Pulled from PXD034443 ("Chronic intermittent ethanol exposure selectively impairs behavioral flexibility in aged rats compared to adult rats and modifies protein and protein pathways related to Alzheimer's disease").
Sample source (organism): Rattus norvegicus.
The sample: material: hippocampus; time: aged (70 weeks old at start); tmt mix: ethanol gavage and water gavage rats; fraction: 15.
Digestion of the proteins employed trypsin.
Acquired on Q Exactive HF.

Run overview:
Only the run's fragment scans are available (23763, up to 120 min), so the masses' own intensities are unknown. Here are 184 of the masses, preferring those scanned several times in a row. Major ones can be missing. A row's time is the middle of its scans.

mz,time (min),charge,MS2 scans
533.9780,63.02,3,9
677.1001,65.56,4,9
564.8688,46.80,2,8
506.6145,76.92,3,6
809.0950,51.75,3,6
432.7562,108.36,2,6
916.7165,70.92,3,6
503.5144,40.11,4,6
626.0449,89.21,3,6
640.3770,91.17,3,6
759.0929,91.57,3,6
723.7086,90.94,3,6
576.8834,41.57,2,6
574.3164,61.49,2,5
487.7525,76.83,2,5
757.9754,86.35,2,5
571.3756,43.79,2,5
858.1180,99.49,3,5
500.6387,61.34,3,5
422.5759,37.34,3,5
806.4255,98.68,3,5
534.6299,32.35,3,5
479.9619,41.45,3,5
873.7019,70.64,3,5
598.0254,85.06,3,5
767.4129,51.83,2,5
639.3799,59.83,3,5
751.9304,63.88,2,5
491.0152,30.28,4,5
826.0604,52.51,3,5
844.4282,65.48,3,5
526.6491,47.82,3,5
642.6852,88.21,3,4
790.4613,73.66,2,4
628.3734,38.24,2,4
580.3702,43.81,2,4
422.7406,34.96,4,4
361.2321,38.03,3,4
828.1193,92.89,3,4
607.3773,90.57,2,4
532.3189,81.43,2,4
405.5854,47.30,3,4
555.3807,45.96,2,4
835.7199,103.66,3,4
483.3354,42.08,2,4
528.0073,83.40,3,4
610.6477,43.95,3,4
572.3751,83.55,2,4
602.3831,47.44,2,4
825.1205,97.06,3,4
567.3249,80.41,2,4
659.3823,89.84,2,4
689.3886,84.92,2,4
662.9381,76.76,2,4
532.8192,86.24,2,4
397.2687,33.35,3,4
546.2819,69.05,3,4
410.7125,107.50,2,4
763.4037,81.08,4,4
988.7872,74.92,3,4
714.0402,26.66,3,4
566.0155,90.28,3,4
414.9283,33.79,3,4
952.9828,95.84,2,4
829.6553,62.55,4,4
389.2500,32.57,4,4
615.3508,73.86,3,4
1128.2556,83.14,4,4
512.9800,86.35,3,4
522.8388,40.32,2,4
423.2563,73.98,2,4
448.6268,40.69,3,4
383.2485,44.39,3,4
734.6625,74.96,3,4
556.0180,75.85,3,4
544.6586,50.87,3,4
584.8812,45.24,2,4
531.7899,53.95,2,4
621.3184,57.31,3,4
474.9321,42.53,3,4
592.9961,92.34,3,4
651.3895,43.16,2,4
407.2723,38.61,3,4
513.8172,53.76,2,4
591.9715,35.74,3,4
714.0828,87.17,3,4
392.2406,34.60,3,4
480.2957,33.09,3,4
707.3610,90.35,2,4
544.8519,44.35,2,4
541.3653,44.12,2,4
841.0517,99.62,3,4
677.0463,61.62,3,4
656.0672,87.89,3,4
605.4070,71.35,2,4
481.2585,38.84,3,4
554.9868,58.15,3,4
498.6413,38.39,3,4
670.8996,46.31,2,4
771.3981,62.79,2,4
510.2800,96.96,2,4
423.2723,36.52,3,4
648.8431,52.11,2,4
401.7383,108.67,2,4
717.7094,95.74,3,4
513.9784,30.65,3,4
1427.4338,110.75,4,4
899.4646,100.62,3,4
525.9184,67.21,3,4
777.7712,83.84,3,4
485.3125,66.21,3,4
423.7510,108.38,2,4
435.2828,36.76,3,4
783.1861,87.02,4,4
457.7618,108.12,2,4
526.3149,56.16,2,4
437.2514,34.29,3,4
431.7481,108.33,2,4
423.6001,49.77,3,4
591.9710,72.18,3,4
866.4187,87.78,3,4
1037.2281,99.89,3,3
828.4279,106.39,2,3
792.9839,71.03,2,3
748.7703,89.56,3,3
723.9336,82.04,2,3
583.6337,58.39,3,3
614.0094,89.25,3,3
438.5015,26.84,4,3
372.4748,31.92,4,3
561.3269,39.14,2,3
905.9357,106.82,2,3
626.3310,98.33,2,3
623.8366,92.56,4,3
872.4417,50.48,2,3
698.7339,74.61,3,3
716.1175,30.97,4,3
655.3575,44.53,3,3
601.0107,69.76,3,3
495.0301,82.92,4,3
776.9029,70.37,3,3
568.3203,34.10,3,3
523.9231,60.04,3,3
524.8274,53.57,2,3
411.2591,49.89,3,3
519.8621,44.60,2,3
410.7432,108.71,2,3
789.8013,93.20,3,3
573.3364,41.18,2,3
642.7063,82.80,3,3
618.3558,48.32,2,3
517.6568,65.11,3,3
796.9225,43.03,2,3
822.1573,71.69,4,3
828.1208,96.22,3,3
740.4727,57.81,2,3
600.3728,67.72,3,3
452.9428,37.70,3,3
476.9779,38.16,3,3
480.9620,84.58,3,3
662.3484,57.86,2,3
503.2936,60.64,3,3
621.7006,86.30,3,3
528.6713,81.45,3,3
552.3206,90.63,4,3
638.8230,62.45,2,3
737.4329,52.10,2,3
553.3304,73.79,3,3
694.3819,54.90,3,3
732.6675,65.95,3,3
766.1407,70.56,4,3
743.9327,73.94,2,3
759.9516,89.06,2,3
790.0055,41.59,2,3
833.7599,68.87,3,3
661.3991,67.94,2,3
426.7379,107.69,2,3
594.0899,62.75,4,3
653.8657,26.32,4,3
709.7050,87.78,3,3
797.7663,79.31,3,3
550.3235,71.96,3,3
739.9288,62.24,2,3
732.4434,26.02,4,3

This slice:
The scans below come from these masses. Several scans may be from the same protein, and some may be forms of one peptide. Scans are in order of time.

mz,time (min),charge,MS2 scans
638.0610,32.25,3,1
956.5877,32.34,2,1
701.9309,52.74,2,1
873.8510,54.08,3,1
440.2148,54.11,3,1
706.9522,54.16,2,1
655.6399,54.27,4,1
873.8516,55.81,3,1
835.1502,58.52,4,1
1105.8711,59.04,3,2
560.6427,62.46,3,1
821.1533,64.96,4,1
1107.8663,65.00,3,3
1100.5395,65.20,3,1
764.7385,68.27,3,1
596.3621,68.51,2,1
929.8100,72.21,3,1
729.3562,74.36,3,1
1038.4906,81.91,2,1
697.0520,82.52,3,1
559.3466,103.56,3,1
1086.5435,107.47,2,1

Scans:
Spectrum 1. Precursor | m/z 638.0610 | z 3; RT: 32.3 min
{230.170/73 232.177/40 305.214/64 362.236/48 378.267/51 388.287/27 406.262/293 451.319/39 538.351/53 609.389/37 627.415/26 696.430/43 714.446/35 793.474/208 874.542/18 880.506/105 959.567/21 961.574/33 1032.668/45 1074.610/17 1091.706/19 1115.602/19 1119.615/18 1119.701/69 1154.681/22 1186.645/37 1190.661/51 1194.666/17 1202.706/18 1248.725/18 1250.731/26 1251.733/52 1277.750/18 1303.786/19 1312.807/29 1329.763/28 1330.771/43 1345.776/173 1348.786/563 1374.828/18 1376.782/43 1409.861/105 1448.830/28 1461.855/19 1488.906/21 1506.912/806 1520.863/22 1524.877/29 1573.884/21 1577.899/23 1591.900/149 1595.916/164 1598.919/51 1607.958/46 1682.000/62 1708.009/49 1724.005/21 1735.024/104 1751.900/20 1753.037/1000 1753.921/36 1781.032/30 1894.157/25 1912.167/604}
Hits:
* (tmtpro)-TPPK(tmtpro)SPSASK(tmtpro) (firm)
Assigned peaks: 305.214 is cleaved tag | 378.267 is a1 | 406.262 is b1 | 451.319 is y1 | 538.351 is y2 | 609.389 is y3 | 627.415 is internal PPK(tmtpro) | 714.446 is internal PPK(tmtpro)S | 793.474 is y5 | 880.506 is y6 | 1032.668 is b4 | 1091.706 is a5 | 1119.701 is b5 | 1303.786 is b7 | 1312.807 is y7 | 1374.828 is b8 | 1409.861 is y8 | 1461.855 is b9 | 1488.906 is y9-H2O | 1506.912 is y9 | 1912.167 is precursor

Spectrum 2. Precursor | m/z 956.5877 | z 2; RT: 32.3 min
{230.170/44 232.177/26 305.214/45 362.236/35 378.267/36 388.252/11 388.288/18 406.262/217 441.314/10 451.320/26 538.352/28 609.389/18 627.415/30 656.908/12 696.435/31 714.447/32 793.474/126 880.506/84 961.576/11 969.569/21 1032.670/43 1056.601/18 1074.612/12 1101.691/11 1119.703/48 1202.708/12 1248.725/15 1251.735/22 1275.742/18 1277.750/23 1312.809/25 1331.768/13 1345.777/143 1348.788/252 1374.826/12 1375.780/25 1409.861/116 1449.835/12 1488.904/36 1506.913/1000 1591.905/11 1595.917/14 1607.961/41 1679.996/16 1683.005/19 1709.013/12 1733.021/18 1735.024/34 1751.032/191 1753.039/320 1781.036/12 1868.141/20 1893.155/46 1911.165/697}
The same neutral mass as scan 1, in a different charge state and at about the same time. Shared peaks include scan 1's y1, y2, y3, y5, y6, y7, y8 and y9.
Hits:
* (tmtpro)-TPPK(tmtpro)SPSASK(tmtpro) (firm)
Assigned peaks: 305.214 is cleaved tag | 378.267 is a1 | 406.262 is b1 | 451.320 is y1 | 538.352 is y2 | 609.389 is y3 | 627.415 is internal PPK(tmtpro) | 656.908 is y7^2 | 696.435 is y8-H2O^2 | 714.447 is internal PPK(tmtpro)S | 793.474 is y5 | 880.506 is y6 | 1032.670 is b4 | 1101.691 is b5-H2O | 1119.703 is b5 | 1312.809 is y7 | 1374.826 is b8 | 1409.861 is y8 | 1488.904 is y9-H2O | 1506.913 is y9

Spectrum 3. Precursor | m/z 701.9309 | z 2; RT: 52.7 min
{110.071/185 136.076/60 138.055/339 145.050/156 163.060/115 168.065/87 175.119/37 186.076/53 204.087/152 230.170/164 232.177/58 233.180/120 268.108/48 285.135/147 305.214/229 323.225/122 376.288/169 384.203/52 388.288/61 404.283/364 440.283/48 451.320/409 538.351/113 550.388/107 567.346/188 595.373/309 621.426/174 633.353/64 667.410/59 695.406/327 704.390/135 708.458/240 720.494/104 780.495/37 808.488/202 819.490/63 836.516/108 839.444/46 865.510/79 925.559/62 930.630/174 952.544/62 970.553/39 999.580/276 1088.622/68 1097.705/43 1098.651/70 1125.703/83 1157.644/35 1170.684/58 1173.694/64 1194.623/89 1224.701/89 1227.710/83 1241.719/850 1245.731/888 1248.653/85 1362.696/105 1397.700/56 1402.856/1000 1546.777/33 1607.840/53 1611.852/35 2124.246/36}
Hits:
* (tmtpro)-VYQLGSK(tmtpro) (firm)
Assigned peaks: 136.076 is Y immonium | 305.214 is cleaved tag | 376.288 is a1 | 404.283 is b1 | 451.320 is y1 | 538.351 is y2 | 567.346 is b2 | 595.373 is y3 | 667.410 is a3 | 695.406 is b3 | 708.458 is y4 | 780.495 is a4 | 808.488 is b4 | 819.490 is y5-NH3 | 836.516 is y5 | 865.510 is b5 | 952.544 is b6 | 999.580 is y6 | 1402.856 is precursor

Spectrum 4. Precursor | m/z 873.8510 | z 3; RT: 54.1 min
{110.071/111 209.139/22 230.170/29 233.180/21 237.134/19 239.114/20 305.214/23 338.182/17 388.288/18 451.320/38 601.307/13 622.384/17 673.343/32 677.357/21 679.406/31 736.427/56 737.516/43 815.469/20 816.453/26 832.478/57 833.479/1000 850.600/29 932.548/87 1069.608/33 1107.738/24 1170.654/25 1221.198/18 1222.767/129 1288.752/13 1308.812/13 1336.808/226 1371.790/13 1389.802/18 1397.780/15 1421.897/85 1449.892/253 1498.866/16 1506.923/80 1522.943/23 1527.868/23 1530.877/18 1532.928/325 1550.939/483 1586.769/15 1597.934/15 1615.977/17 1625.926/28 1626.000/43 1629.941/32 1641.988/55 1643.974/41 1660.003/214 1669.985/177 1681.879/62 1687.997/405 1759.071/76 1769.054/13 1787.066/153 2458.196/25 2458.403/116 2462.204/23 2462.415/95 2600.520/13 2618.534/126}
Hits:
* (tmtpro)-K(tmtpro)IGSLDNITHVPGGGNK(tmtpro) (firm)
Assigned peaks: 110.071 is H immonium | 209.139 is internal HV-CO | 237.134 is internal HV | 239.114 is internal TH | 305.214 is cleaved tag | 338.182 is internal THV | 451.320 is y1 | 622.384 is y3 | 679.406 is y4 | 736.427 is y5 | 737.516 is b1 | 816.453 is y6-NH3 | 833.479 is y6 | 850.600 is b2 | 932.548 is y7 | 1069.608 is y8 | 1107.738 is b5 | 1170.654 is y9 | 1222.767 is b6 | 1308.812 is a7 | 1336.808 is b7 | 1397.780 is y11 | 1421.897 is a8 | 1449.892 is b8 | 1522.943 is a9 | 1532.928 is b9-H2O | 1550.939 is b9 | 1660.003 is a10 | 1669.985 is b10-H2O | 1687.997 is b10 | 1759.071 is a11 | 1769.054 is b11-H2O | 1787.066 is b11

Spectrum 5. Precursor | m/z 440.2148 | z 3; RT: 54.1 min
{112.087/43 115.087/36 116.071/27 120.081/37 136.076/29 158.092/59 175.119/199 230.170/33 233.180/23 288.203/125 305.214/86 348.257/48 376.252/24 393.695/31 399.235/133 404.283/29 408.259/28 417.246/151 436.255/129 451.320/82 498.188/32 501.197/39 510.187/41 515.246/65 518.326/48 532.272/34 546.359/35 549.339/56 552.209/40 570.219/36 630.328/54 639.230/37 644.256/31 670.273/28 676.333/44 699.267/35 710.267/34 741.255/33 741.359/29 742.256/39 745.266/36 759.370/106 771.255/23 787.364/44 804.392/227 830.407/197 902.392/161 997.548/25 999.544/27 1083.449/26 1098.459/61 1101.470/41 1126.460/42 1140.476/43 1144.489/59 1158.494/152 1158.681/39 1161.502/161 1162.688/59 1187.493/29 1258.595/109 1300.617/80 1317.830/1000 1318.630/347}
Hits: unassigned

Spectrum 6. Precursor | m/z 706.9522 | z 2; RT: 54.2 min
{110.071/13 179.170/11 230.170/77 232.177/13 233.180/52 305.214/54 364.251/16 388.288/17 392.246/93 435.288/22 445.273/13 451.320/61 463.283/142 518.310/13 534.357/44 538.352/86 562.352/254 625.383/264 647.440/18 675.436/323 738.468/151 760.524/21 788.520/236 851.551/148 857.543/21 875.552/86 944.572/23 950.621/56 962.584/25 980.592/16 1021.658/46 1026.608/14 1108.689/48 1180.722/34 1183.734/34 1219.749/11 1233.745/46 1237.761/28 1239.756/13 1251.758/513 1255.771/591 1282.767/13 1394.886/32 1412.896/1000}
Hits:
* (tmtpro)-SAVLISSK(tmtpro) (firm)
Assigned peaks: 305.214 is cleaved tag | 364.251 is a1 | 392.246 is b1 | 435.288 is a2 | 445.273 is b2-H2O | 451.320 is y1 | 463.283 is b2 | 534.357 is a3 | 538.352 is y2 | 562.352 is b3 | 625.383 is y3 | 647.440 is a4 | 675.436 is b4 | 738.468 is y4 | 760.524 is a5 | 788.520 is b5 | 851.551 is y5 | 857.543 is b6-H2O | 875.552 is b6 | 944.572 is b7-H2O | 950.621 is y6 | 962.584 is b7 | 1021.658 is y7 | 1412.896 is precursor

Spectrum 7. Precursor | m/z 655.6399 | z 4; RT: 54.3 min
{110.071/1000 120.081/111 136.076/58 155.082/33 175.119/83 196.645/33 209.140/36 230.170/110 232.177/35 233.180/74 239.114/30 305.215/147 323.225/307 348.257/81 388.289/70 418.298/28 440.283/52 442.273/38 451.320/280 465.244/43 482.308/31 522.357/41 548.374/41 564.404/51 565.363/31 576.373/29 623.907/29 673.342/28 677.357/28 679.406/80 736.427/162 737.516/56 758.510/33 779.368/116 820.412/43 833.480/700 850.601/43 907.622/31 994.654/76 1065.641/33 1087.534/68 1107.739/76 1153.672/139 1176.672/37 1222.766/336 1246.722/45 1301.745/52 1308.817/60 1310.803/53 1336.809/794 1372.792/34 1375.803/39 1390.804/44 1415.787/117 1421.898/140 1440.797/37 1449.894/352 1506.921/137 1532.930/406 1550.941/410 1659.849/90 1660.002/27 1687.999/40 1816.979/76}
The same neutral mass as scan 4, at another charge and at about the same time. Shared peaks include that scan's b7, b8, b9, b10, y1, y4, y5 and y6.
Hits:
* (tmtpro)-K(tmtpro)IGSLDNITHVPGGGNK(tmtpro) (firm)
Assigned peaks: 110.071 is H immonium | 155.082 is internal PG | 239.114 is internal TH | 305.215 is cleaved tag | 451.320 is y1 | 565.363 is y2 | 679.406 is y4 | 736.427 is y5 | 737.516 is b1 | 833.480 is y6 | 850.601 is b2 | 907.622 is b3 | 994.654 is b4 | 1107.739 is b5 | 1222.766 is b6 | 1308.817 is a7 | 1336.809 is b7 | 1421.898 is a8 | 1449.894 is b8 | 1532.930 is b9-H2O | 1550.941 is b9 | 1660.002 is a10 | 1687.999 is b10

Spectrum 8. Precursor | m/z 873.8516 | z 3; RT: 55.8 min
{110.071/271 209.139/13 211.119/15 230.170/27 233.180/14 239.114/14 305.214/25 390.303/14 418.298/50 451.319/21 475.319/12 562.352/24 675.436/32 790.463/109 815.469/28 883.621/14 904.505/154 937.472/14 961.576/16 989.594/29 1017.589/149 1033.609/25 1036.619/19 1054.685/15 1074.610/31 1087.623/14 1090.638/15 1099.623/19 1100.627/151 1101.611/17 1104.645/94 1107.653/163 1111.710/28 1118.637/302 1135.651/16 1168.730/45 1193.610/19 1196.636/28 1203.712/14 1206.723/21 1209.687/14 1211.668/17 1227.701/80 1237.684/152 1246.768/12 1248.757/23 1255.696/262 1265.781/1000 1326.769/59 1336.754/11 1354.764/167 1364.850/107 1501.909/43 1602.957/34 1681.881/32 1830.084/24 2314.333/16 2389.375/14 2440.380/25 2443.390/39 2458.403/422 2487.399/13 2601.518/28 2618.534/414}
Hits:
* (tmtpro)-IGSLDNITHVPGGGNK(tmtpro)K(tmtpro) (firm)
Assigned peaks: 110.071 is H immonium | 211.119 is internal TH-CO | 239.114 is internal TH | 305.214 is cleaved tag | 390.303 is a1 | 418.298 is b1 | 451.319 is y1 | 475.319 is b2 | 562.352 is b3 | 675.436 is b4 | 790.463 is b5 | 815.469 is internal PGGGNK(tmtpro) | 883.621 is y2 | 904.505 is b6 | 989.594 is a7 | 1017.589 is b7 | 1054.685 is y4 | 1090.638 is a8 | 1100.627 is b8-H2O | 1111.710 is y5 | 1118.637 is b8 | 1168.730 is y6 | 1227.701 is a9 | 1237.684 is b9-H2O | 1248.757 is y7-NH3 | 1255.696 is b9 | 1265.781 is y7 | 1326.769 is a10 | 1336.754 is b10-H2O | 1354.764 is b10 | 1364.850 is y8 | 1501.909 is y9 | 1602.957 is y10 | 1830.084 is y12

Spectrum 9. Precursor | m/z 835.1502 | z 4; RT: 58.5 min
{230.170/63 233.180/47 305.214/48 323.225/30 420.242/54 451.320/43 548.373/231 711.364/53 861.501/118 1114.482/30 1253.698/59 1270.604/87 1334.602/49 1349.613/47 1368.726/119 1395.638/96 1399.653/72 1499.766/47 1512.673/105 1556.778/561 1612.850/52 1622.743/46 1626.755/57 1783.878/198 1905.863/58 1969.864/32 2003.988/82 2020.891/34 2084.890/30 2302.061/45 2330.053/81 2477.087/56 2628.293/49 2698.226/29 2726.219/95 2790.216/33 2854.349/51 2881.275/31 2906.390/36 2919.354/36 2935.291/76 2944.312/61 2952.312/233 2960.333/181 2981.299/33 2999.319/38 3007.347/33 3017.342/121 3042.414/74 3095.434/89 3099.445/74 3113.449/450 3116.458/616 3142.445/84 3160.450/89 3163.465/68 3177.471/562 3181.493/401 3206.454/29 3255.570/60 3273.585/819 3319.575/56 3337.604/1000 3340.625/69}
Hits: unknown

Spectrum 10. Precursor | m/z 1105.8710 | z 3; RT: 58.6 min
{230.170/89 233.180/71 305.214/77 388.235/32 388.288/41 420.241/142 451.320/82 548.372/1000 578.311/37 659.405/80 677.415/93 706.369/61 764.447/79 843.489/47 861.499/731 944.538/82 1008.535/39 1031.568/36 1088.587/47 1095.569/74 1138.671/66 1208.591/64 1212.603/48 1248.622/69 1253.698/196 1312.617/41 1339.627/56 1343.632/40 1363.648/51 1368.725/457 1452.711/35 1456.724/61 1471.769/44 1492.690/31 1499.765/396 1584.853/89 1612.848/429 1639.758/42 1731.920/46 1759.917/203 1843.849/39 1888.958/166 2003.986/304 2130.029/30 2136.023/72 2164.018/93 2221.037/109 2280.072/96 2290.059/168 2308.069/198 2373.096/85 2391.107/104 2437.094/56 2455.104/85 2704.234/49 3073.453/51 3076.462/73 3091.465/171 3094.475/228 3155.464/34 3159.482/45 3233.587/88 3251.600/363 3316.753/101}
Hits:
* (tmtpro)-DSAQK(tmtpro)DDMIFEDC(cam)GSM(ox)PSEPK(tmtpro) (firm)
Assigned peaks: 305.214 is cleaved tag | 420.241 is b1 | 451.320 is y1 | 548.372 is y2 | 578.311 is b3 | 659.405 is y3-H2O | 677.415 is y3 | 706.369 is b4 | 764.447 is y4 | 843.489 is y5-H2O | 861.499 is y5 | 944.538 is y6-CH4SO | 1008.535 is y6 | 1031.568 is y7-CH4SO | 1088.587 is y8-CH4SO | 1095.569 is y7 | 1138.671 is b5 | 1248.622 is y9-CH4SO | 1253.698 is b6 | 1312.617 is y9 | 1363.648 is y10-CH4SO | 1368.725 is b7 | 1471.769 is a8 | 1492.690 is y11-CH4SO | 1499.765 is b8 | 1584.853 is a9 | 1612.848 is b9 | 1639.758 is y12-CH4SO | 1731.920 is a10 | 1759.917 is b10 | 1888.958 is b11 | 2003.986 is b12 | 2136.023 is a13 | 2164.018 is b13 | 2221.037 is b14 | 2280.072 is a15 | 2290.059 is b15-H2O | 2308.069 is b15 | 2391.107 is b16-CH4SO | 2437.094 is b16-H2O | 2455.104 is b16 | 2704.234 is b19-CH4SO

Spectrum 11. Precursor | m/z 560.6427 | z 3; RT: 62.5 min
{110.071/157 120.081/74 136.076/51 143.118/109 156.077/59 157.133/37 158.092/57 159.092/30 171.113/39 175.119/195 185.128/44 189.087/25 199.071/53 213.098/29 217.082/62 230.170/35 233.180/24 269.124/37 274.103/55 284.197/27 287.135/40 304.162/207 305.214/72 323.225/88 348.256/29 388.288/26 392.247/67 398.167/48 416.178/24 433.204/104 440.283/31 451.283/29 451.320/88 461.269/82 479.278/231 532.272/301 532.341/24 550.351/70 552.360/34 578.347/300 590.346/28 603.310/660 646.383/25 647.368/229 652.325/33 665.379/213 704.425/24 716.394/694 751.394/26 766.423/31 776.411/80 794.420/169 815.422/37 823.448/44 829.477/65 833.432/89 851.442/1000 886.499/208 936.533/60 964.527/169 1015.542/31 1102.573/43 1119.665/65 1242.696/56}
Hits:
* (tmtpro)-SSVSEGILAVEER (firm)
Assigned peaks: 143.118 is internal GI-CO | 157.133 is internal LA-CO | 158.092 is y1-NH3 | 171.113 is internal GI | 175.119 is y1 | 185.128 is internal LA | 189.087 is internal SE-CO | 199.071 is internal SE-H2O | 217.082 is internal SE | 274.103 is internal SEG | 284.197 is internal GIL | 287.135 is y2-NH3 | 304.162 is y2 | 305.214 is cleaved tag | 392.247 is b1 | 416.178 is y3-NH3 | 433.204 is y3 | 451.283 is a2 | 461.269 is b2-H2O | 479.278 is b2 | 532.272 is y4 | 550.351 is a3 | 578.347 is b3 | 603.310 is y5 | 647.368 is b4-H2O | 665.379 is b4 | 716.394 is y6 | 766.423 is a5 | 776.411 is b5-H2O | 794.420 is b5 | 823.448 is a6 | 829.477 is y7 | 833.432 is b6-H2O | 851.442 is b6 | 886.499 is y8 | 936.533 is a7 | 964.527 is b7 | 1015.542 is y9 | 1102.573 is y10

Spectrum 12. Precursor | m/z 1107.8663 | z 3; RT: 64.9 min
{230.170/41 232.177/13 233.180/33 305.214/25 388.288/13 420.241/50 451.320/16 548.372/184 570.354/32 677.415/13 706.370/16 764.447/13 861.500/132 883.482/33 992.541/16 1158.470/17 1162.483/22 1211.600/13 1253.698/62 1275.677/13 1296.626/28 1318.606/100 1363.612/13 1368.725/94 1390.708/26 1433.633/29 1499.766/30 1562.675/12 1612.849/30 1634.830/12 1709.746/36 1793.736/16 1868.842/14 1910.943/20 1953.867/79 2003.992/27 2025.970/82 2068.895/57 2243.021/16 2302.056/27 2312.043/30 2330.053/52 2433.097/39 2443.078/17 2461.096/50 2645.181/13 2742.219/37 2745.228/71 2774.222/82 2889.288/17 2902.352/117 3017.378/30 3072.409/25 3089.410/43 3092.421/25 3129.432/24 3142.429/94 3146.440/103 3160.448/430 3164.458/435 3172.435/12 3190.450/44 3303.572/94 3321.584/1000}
Relative to scan 10, the neutral mass is about 5.99 Da heavier. The peaks in common include scan 10's b7, b8, b9, y1, y2, y3, y4 and y5. Moved by the same mass: scan 10's b16 to 2461.096.
Hits:
* (tmtpro)-DSAQK(tmtpro)DDMIFEDC(cam)GSMPSEPK(tmtpro) + a sodium ion in place of a proton (+21.982 Da) (site open) (good)
Assigned peaks: 305.214 is cleaved tag | 420.241 is b1 | 451.320 is y1 | 548.372 is y2 | 677.415 is y3 | 706.370 is b4 | 764.447 is y4 | 861.500 is y5 | 992.541 is y6 | 1253.698 is b6 | 1296.626 is y9 | 1368.725 is b7 | 1433.633 is y10 | 1499.766 is b8 | 1562.675 is y11 | 1612.849 is b9 | 1709.746 is y12 | 1953.867 is y14 | 2025.970 is b12 | 2068.895 is y15 | 2243.021 is b14 | 2302.056 is a15 | 2312.043 is b15-H2O | 2330.053 is b15 | 2433.097 is a16 | 2443.078 is b16-H2O | 2461.096 is b16 | 2645.181 is b18 | 2774.222 is b19 | 2902.352 is y20 | 3321.584 is precursor

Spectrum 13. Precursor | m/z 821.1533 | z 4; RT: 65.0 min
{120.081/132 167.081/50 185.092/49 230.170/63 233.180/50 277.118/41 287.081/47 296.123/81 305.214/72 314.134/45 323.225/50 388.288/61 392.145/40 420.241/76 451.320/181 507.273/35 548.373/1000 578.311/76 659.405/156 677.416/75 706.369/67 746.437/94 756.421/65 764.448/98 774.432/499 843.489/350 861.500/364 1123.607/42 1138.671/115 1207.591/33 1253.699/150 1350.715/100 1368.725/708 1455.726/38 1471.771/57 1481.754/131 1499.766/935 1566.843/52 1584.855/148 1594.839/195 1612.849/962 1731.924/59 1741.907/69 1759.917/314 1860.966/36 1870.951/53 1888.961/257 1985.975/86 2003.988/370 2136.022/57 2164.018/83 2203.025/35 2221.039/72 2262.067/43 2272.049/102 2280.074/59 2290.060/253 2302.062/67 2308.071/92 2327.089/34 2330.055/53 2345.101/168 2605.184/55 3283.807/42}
Compared with scan 10, the neutral mass is about 34.01 Da lighter. The peaks in common include that scan's b12, b13, b14, y1, y2, y3, y4 and y5.
Hits:
* (tmtpro)-DSAQK(tmtpro)DDMIFEDC(cam)GS(-h2o)MPSEPK(tmtpro) (fair)
* (tmtpro)-DSAQK(tmtpro)DDMIFED(-h2o)C(cam)GSMPSEPK(tmtpro) (speculative)
Assigned peaks under the best match: 120.081 is F immonium | 167.081 is internal PS-H2O | 185.092 is internal PS | 277.118 is internal FE | 287.081 is internal C(cam)GS(-h2o) | 296.123 is internal PSE-H2O | 305.214 is cleaved tag | 314.134 is internal PSE | 392.145 is internal FED | 420.241 is b1 | 451.320 is y1 | 507.273 is b2 | 548.373 is y2 | 578.311 is b3 | 659.405 is y3-H2O | 677.416 is y3 | 706.369 is b4 | 746.437 is y4-H2O | 764.448 is y4 | 843.489 is y5-H2O | 861.500 is y5 | 1138.671 is b5 | 1253.699 is b6 | 1350.715 is b7-H2O | 1368.725 is b7 | 1471.771 is a8 | 1481.754 is b8-H2O | 1499.766 is b8 | 1584.855 is a9 | 1594.839 is b9-H2O | 1612.849 is b9 | 1731.924 is a10 | 1741.907 is b10-H2O | 1759.917 is b10 | 1860.966 is a11 | 1870.951 is b11-H2O | 1888.961 is b11 | 1985.975 is b12-H2O | 2003.988 is b12 | 2136.022 is a13 | 2164.018 is b13 | 2203.025 is b14-H2O | 2221.039 is b14 | 2262.067 is a15 | 2272.049 is b15-H2O | 2290.060 is b15 | 2605.184 is b18

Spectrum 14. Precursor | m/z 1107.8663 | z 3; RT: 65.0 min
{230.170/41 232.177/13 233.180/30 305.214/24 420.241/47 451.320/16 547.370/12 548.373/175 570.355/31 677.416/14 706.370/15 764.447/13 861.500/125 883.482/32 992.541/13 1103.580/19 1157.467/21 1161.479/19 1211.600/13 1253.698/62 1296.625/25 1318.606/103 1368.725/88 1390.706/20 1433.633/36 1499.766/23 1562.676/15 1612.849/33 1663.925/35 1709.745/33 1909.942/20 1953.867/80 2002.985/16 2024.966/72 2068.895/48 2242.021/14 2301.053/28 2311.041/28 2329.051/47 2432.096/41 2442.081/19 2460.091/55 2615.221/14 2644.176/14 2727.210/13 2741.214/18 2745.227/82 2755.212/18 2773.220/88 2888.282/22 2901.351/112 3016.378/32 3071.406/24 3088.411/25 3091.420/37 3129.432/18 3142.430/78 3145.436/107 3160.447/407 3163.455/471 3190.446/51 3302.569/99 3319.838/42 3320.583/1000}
The same precursor as scan 12 and at about the same time. Shared peaks include that scan's y5, y6, y9, y10, y11, y12, y14 and y15.
Hits:
* (tmtpro)-DSAQK(tmtpro)DDMIFEDC(cam)GSMPSEPK(tmtpro) and a sodium ion in place of a proton (+21.982 Da), position not fixed by the fragments (good)
Assigned peaks: 305.214 is cleaved tag | 420.241 is b1 | 451.320 is y1 | 548.373 is y2 | 677.416 is y3 | 706.370 is b4 | 764.447 is y4 | 861.500 is y5 | 992.541 is y6 | 1253.698 is b6 | 1296.625 is y9 | 1368.725 is b7 | 1433.633 is y10 | 1499.766 is b8 | 1562.676 is y11 | 1612.849 is b9 | 1709.745 is y12 | 1953.867 is y14 | 2068.895 is y15

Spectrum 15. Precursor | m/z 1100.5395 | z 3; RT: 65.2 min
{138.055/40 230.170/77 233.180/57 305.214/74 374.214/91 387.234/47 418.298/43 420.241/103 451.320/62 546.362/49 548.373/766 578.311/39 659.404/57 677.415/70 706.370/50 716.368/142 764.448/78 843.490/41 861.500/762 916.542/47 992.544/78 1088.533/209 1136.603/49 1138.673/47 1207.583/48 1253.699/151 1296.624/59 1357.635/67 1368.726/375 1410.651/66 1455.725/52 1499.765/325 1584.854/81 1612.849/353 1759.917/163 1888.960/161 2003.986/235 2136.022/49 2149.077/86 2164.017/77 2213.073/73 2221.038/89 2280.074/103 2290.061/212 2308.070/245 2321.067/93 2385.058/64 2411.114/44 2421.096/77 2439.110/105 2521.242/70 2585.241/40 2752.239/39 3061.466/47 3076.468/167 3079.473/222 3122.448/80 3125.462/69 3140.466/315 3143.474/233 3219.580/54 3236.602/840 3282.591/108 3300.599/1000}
Compared with scan 10, this peptide measures about 15.99 Da lighter. The peaks in common include scan 10's b13, b14, b15, y1, y2, y3, y4 and y5. Shifted by that mass: scan 10's b16 to 2439.110, y6 to 992.544, y9 to 1296.624.
Hits:
* (tmtpro)-DSAQK(tmtpro)DDMIFEDC(cam)GSMPSEPK(tmtpro) (firm)
Assigned peaks: 305.214 is cleaved tag | 374.214 is y4-NH3^2 | 420.241 is b1 | 451.320 is y1 | 548.373 is y2 | 578.311 is b3 | 659.404 is y3-H2O | 677.415 is y3 | 706.370 is b4 | 764.448 is y4 | 843.490 is y5-H2O | 861.500 is y5 | 992.544 is y6 | 1136.603 is y8 | 1138.673 is b5 | 1253.699 is b6 | 1296.624 is y9 | 1368.726 is b7 | 1499.765 is b8 | 1584.854 is a9 | 1612.849 is b9 | 1759.917 is b10 | 1888.960 is b11 | 2003.986 is b12 | 2136.022 is a13 | 2164.017 is b13 | 2221.038 is b14 | 2280.074 is a15 | 2290.061 is b15-H2O | 2308.070 is b15 | 2411.114 is a16 | 2421.096 is b16-H2O | 2439.110 is b16 | 2752.239 is b19

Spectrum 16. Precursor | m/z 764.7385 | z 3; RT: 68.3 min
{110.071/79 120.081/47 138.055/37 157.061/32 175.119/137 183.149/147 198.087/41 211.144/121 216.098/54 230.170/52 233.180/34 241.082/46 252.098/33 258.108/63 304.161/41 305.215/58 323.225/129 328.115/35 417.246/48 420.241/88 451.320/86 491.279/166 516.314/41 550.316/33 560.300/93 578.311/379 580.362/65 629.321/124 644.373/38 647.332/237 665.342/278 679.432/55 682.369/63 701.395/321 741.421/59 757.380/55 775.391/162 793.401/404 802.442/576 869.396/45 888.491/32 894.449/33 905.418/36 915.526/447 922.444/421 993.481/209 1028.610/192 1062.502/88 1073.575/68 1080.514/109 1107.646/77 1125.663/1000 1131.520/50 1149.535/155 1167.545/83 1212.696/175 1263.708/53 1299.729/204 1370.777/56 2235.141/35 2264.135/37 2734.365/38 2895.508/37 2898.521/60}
Hits:
* (tmtpro)-DASSQEASSPLLTGQVLER (firm)
Assigned peaks: 175.119 is y1 | 183.149 is internal PL-CO | 198.087 is internal SQ-H2O | 211.144 is internal PL | 216.098 is internal SQ | 258.108 is internal QE | 304.161 is y2 | 305.215 is cleaved tag | 417.246 is y3 | 420.241 is b1 | 491.279 is b2 | 516.314 is y4 | 550.316 is a3 | 560.300 is b3-H2O | 578.311 is b3 | 644.373 is y5 | 647.332 is b4-H2O | 665.342 is b4 | 701.395 is y6 | 775.391 is b5-H2O | 793.401 is b5 | 802.442 is y7 | 894.449 is a6 | 905.418 is b6-NH3 | 915.526 is y8 | 922.444 is b6 | 993.481 is b7 | 1028.610 is y9 | 1062.502 is b8-H2O | 1080.514 is b8 | 1107.646 is y10-H2O | 1125.663 is y10 | 1149.535 is b9-H2O | 1167.545 is b9 | 1212.696 is y11 | 1299.729 is y12

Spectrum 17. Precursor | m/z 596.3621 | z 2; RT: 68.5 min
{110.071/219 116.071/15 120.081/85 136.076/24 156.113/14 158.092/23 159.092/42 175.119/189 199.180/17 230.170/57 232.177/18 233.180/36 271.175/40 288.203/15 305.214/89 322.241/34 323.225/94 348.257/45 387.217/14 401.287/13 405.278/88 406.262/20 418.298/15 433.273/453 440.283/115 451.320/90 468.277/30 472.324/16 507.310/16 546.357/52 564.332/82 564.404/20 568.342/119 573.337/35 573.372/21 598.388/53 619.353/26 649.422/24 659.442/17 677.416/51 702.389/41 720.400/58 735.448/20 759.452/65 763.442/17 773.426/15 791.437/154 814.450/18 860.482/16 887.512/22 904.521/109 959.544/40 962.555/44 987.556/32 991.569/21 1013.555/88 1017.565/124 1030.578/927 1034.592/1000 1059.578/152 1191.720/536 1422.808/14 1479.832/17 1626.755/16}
Hits:
* (tmtpro)-QWTALIR (firm)
Assigned peaks: 158.092 is y1-NH3 | 159.092 is W immonium | 175.119 is y1 | 271.175 is y2-NH3 | 288.203 is y2 | 305.214 is cleaved tag | 401.287 is y3 | 405.278 is a1 | 433.273 is b1 | 472.324 is y4 | 573.372 is y5 | 619.353 is b2 | 702.389 is b3-H2O | 720.400 is b3 | 759.452 is y6 | 763.442 is a4 | 773.426 is b4-H2O | 791.437 is b4 | 904.521 is b5 | 1191.720 is precursor

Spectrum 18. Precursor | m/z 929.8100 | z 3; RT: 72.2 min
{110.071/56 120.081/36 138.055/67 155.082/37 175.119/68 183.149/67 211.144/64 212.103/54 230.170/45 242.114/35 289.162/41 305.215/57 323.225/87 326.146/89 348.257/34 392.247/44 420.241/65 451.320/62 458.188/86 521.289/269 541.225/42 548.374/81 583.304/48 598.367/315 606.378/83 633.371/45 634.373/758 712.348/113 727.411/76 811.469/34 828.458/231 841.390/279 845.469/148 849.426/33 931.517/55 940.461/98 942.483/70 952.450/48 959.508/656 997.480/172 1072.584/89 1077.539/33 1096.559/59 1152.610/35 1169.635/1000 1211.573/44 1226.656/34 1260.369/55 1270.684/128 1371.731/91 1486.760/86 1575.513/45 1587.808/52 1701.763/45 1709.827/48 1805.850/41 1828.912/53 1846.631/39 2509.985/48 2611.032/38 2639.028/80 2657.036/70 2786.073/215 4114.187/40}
Hits:
* (tmtpro)-SEIPNNPGSTDTTPLMTEPVINR (firm)
Assigned peaks: 155.082 is internal PG | 175.119 is y1 | 183.149 is internal IP-CO | 211.144 is internal IP | 212.103 is internal PN | 242.114 is internal PGS | 289.162 is y2 | 305.215 is cleaved tag | 326.146 is internal PNN | 392.247 is b1 | 458.188 is internal PGSTD | 521.289 is b2 | 598.367 is y5 | 606.378 is a3 | 634.373 is b3 | 727.411 is y6 | 828.458 is y7 | 845.469 is b5 | 931.517 is a6 | 942.483 is b6-NH3 | 959.508 is b6 | 1072.584 is y9 | 1077.539 is y20^2 | 1096.559 is b8-NH3 | 1152.610 is y10-NH3 | 1169.635 is y10 | 1270.684 is y11 | 1371.731 is y12 | 1486.760 is y13 | 1587.808 is y14 | 1828.912 is b15

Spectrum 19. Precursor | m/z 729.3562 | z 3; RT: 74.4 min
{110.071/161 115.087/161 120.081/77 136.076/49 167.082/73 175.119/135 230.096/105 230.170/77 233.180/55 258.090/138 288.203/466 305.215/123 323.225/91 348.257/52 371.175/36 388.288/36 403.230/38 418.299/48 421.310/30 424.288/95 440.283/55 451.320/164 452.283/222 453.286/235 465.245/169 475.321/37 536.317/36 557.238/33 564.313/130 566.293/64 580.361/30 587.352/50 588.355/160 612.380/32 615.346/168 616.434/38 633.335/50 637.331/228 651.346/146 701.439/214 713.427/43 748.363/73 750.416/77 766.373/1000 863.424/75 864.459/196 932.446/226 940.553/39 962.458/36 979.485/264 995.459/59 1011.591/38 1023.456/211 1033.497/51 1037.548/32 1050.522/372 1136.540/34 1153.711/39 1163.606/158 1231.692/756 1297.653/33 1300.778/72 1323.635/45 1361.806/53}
Hits:
* (tmtpro)-C(cam)VSDPC(cam)LADNIAYDIR (firm)
Assigned peaks: 136.076 is Y immonium | 175.119 is y1 | 230.096 is internal PC(cam)-CO | 258.090 is internal PC(cam) | 288.203 is y2 | 305.215 is cleaved tag | 371.175 is internal PC(cam)L | 403.230 is y3 | 465.245 is b1 | 536.317 is a2 | 557.238 is internal PC(cam)LAD | 564.313 is b2 | 566.293 is y4 | 633.335 is b3-H2O | 637.331 is y5 | 651.346 is b3 | 748.363 is b4-H2O | 750.416 is y6 | 766.373 is b4 | 863.424 is b5 | 864.459 is y7 | 962.458 is y8-NH3 | 979.485 is y8 | 995.459 is a6 | 1023.456 is b6 | 1033.497 is y9-NH3 | 1050.522 is y9 | 1136.540 is b7 | 1163.606 is y10 | 1323.635 is y11

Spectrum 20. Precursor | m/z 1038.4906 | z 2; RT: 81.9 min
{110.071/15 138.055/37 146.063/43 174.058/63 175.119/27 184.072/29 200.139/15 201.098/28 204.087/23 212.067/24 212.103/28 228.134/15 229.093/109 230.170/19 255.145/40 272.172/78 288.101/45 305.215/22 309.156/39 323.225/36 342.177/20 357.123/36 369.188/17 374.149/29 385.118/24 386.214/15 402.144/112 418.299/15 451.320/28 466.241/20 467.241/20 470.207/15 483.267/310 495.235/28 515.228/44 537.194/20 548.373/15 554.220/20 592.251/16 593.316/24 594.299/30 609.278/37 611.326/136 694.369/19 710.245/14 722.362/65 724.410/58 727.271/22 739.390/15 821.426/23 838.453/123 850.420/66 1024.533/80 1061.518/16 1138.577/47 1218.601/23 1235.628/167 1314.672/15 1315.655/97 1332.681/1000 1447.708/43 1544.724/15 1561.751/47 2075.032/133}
Hits:
* (ac)-MNNLNDPPNWNIQPNPR (firm)
Assigned peaks: 146.063 is a1 | 174.058 is b1 | 175.119 is y1 | 200.139 is internal NL-CO | 201.098 is internal NN-CO | 212.103 is internal PN | 228.134 is internal NL | 229.093 is internal NN | 255.145 is y2-NH3 | 272.172 is y2 | 288.101 is b2 | 309.156 is internal PPN | 342.177 is internal NNL | 369.188 is y3-NH3 | 374.149 is a3 | 385.118 is b3-NH3 | 386.214 is y3 | 402.144 is b3 | 466.241 is y4-NH3 | 483.267 is y4 | 495.235 is internal PPNW | 515.228 is b4 | 594.299 is y5-NH3 | 609.278 is internal PPNWN | 611.326 is y5 | 722.362 is internal PPNWNI | 724.410 is y6 | 727.271 is b6-NH3 | 821.426 is y7-NH3 | 838.453 is y7 | 1024.533 is y8 | 1138.577 is y9 | 1218.601 is y10-NH3 | 1235.628 is y10 | 1315.655 is y11-NH3 | 1332.681 is y11 | 1447.708 is y12 | 1544.724 is y13-NH3 | 1561.751 is y13

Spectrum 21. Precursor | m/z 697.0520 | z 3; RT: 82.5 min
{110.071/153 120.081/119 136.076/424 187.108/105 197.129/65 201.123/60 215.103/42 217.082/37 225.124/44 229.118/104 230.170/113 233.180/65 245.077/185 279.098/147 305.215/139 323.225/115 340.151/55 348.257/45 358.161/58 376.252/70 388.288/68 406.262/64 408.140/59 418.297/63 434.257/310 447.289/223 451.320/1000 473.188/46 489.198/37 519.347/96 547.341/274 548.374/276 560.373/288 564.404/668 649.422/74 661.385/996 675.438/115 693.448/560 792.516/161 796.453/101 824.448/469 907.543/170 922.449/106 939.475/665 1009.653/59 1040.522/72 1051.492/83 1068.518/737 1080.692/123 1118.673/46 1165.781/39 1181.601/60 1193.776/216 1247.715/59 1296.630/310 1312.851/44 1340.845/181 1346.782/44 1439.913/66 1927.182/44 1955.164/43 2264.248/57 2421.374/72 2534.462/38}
Hits:
* (tmtpro)-ELNYDELDVELK(tmtpro) via the M+1 peak (firm)
Assigned peaks: 136.076 is Y immonium | 187.108 is internal DV-CO | 201.123 is internal LD-CO | 215.103 is internal DV | 217.082 is internal DE-CO | 229.118 is internal LD | 245.077 is internal DE | 279.098 is internal YD | 305.215 is cleaved tag | 340.151 is internal DEL-H2O | 358.161 is internal DEL | 406.262 is a1 | 408.140 is internal YDE | 434.257 is b1 | 451.320 is y1 | 473.188 is internal DELD | 519.347 is a2 | 547.341 is b2 | 564.404 is y2 | 661.385 is b3 | 675.438 is y3-H2O | 693.448 is y3 | 792.516 is y4 | 796.453 is a4 | 824.448 is b4 | 907.543 is y5 | 922.449 is b5-NH3 | 939.475 is b5 | 1040.522 is a6 | 1051.492 is b6-NH3 | 1068.518 is b6 | 1181.601 is b7 | 1296.630 is b8

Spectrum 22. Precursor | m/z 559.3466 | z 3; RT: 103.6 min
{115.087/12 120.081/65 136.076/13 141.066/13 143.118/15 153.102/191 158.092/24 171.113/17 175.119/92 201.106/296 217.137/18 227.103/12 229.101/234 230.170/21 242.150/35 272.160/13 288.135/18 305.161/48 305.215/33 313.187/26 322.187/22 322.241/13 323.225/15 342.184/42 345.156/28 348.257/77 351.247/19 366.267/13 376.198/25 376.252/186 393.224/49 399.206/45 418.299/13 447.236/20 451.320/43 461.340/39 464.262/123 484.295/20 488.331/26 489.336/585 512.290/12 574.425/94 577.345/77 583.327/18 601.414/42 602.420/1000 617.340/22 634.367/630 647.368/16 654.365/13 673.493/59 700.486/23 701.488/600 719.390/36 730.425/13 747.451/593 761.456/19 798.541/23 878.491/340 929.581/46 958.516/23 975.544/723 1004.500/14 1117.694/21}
Hits:
* (tmtpro)-ALLVPMLGLAAFR (firm)
Assigned peaks: 120.081 is F immonium | 143.118 is internal LG-CO | 158.092 is y1-NH3 | 171.113 is internal LG | 175.119 is y1 | 201.106 is internal PM-CO | 229.101 is internal PM | 242.150 is internal GLA | 305.161 is y2-NH3 | 305.215 is cleaved tag | 313.187 is internal GLAA | 322.187 is y2 | 342.184 is internal PML | 348.257 is a1 | 376.198 is y3-NH3 | 376.252 is b1 | 393.224 is y3 | 399.206 is internal PMLG | 447.236 is y4-NH3 | 461.340 is a2 | 464.262 is y4 | 489.336 is b2 | 512.290 is internal PMLGL | 574.425 is a3 | 577.345 is y5 | 583.327 is internal PMLGLA | 602.420 is b3 | 617.340 is y6-NH3 | 634.367 is y6 | 673.493 is a4 | 701.488 is b4 | 730.425 is y7-NH3 | 747.451 is y7 | 798.541 is b5 | 878.491 is y8 | 929.581 is b6 | 958.516 is y9-NH3 | 975.544 is y9

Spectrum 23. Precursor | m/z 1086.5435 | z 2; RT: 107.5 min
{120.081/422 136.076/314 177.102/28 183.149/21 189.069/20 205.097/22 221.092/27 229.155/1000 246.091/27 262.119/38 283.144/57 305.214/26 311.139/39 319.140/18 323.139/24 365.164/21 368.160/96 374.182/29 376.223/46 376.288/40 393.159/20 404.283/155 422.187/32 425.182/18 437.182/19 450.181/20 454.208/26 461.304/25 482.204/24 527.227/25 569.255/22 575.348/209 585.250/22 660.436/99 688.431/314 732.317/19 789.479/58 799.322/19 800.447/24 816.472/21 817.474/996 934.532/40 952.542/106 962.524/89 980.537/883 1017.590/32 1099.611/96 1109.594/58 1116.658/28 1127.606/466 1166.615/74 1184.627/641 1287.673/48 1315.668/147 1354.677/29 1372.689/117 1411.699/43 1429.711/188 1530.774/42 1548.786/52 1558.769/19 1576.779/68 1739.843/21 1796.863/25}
Hits:
* (tmtpro)-VGNIEYFGMGGFYGFPL (firm)
Assigned peaks: 120.081 is F immonium | 136.076 is Y immonium | 177.102 is internal FG-CO | 189.069 is internal GM | 205.097 is internal FG | 221.092 is internal YG | 229.155 is y2 | 246.091 is internal GMG | 262.119 is internal GGF | 283.144 is internal YF-CO | 305.214 is cleaved tag | 311.139 is internal YF | 368.160 is internal YFG | 376.223 is y3 | 376.288 is a1 | 393.159 is internal FGMG | 404.283 is b1 | 425.182 is internal GGFY | 461.304 is b2 | 575.348 is b3 | 660.436 is a4 | 688.431 is b4 | 789.479 is a5 | 800.447 is b5-NH3 | 817.474 is b5 | 952.542 is a6 | 962.524 is b6-H2O | 980.537 is b6 | 1099.611 is a7 | 1109.594 is b7-H2O | 1127.606 is b7 | 1166.615 is b8-H2O | 1184.627 is b8 | 1287.673 is a9 | 1315.668 is b9 | 1354.677 is b10-H2O | 1372.689 is b10 | 1411.699 is b11-H2O | 1429.711 is b11 | 1548.786 is a12 | 1558.769 is b12-H2O | 1576.779 is b12 | 1739.843 is b13 | 1796.863 is b14

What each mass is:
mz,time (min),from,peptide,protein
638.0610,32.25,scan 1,(tmtpro)-TPPK(tmtpro)SPSASK(tmtpro),Mapt
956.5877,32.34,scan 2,(tmtpro)-TPPK(tmtpro)SPSASK(tmtpro),Mapt
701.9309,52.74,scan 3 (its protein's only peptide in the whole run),(tmtpro)-VYQLGSK(tmtpro),G4 (rests on one peptide)
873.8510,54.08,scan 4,(tmtpro)-K(tmtpro)IGSLDNITHVPGGGNK(tmtpro),Mapt
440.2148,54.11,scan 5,unknown,-
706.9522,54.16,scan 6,(tmtpro)-SAVLISSK(tmtpro),Hadha
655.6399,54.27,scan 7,(tmtpro)-K(tmtpro)IGSLDNITHVPGGGNK(tmtpro),Mapt
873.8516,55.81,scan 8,(tmtpro)-IGSLDNITHVPGGGNK(tmtpro)K(tmtpro),Mapt
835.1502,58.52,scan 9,unknown,-
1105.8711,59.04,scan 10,(tmtpro)-DSAQK(tmtpro)DDMIFEDC(cam)GSM(ox)PSEPK(tmtpro),Atp1b1
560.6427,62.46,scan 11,(tmtpro)-SSVSEGILAVEER,Cog2
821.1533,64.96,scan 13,(tmtpro)-DSAQK(tmtpro)DDMIFEDC(cam)GS(-h2o)MPSEPK(tmtpro) (uncertain),"Atp1b1, if the peptide is right"
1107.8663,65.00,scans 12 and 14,(tmtpro)-DSAQK(tmtpro)DDMIFEDC(cam)GSMPSEPK(tmtpro) + a sodium ion in place of a proton (+21.982 Da) (site open),Atp1b1
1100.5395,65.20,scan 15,(tmtpro)-DSAQK(tmtpro)DDMIFEDC(cam)GSMPSEPK(tmtpro),Atp1b1
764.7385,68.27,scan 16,(tmtpro)-DASSQEASSPLLTGQVLER,Cog2
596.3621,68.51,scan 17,(tmtpro)-QWTALIR,Heatr5b
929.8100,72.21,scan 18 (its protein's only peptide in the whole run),(tmtpro)-SEIPNNPGSTDTTPLMTEPVINR,Tmem144 (rests on one peptide)
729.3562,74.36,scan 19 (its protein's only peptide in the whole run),(tmtpro)-C(cam)VSDPC(cam)LADNIAYDIR,Nell1 (rests on one peptide)
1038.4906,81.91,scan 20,(ac)-MNNLNDPPNWNIQPNPR,Ccdc127
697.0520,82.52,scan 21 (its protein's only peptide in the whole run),(tmtpro)-ELNYDELDVELK(tmtpro) via the M+1 peak,Bbs9 (rests on one peptide)
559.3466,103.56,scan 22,(tmtpro)-ALLVPMLGLAAFR,Ccdc127
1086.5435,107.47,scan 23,(tmtpro)-VGNIEYFGMGGFYGFPL,Atp1b1

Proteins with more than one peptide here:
- Scans 1, 2, 4, 7 and 8: 3 peptides of Microtubule-associated protein tau (Mapt, P19332). These scans cover residues 542-551 and 664-681 of its 752 residues.
- Scans 10, 12, 14, 15 and 23: 2 peptides of Sodium/potassium-transporting ATPase subunit beta-1 (Atp1b1, P07340). These scans cover residues 114-134 and 225-241 of its 304 residues. Scan 13 may belong here too.
- Scans 11 and 16: 2 peptides of Conserved oligomeric Golgi complex subunit 2 (Cog2, A6KJ08). These scans cover residues 104-116 and 154-172 of its 730 residues.
- Scans 20 and 22: 2 peptides of Coiled-coil domain-containing protein 127 (Ccdc127, Q6PEB9). These scans cover residues 1-17 and 29-41 of its 260 residues.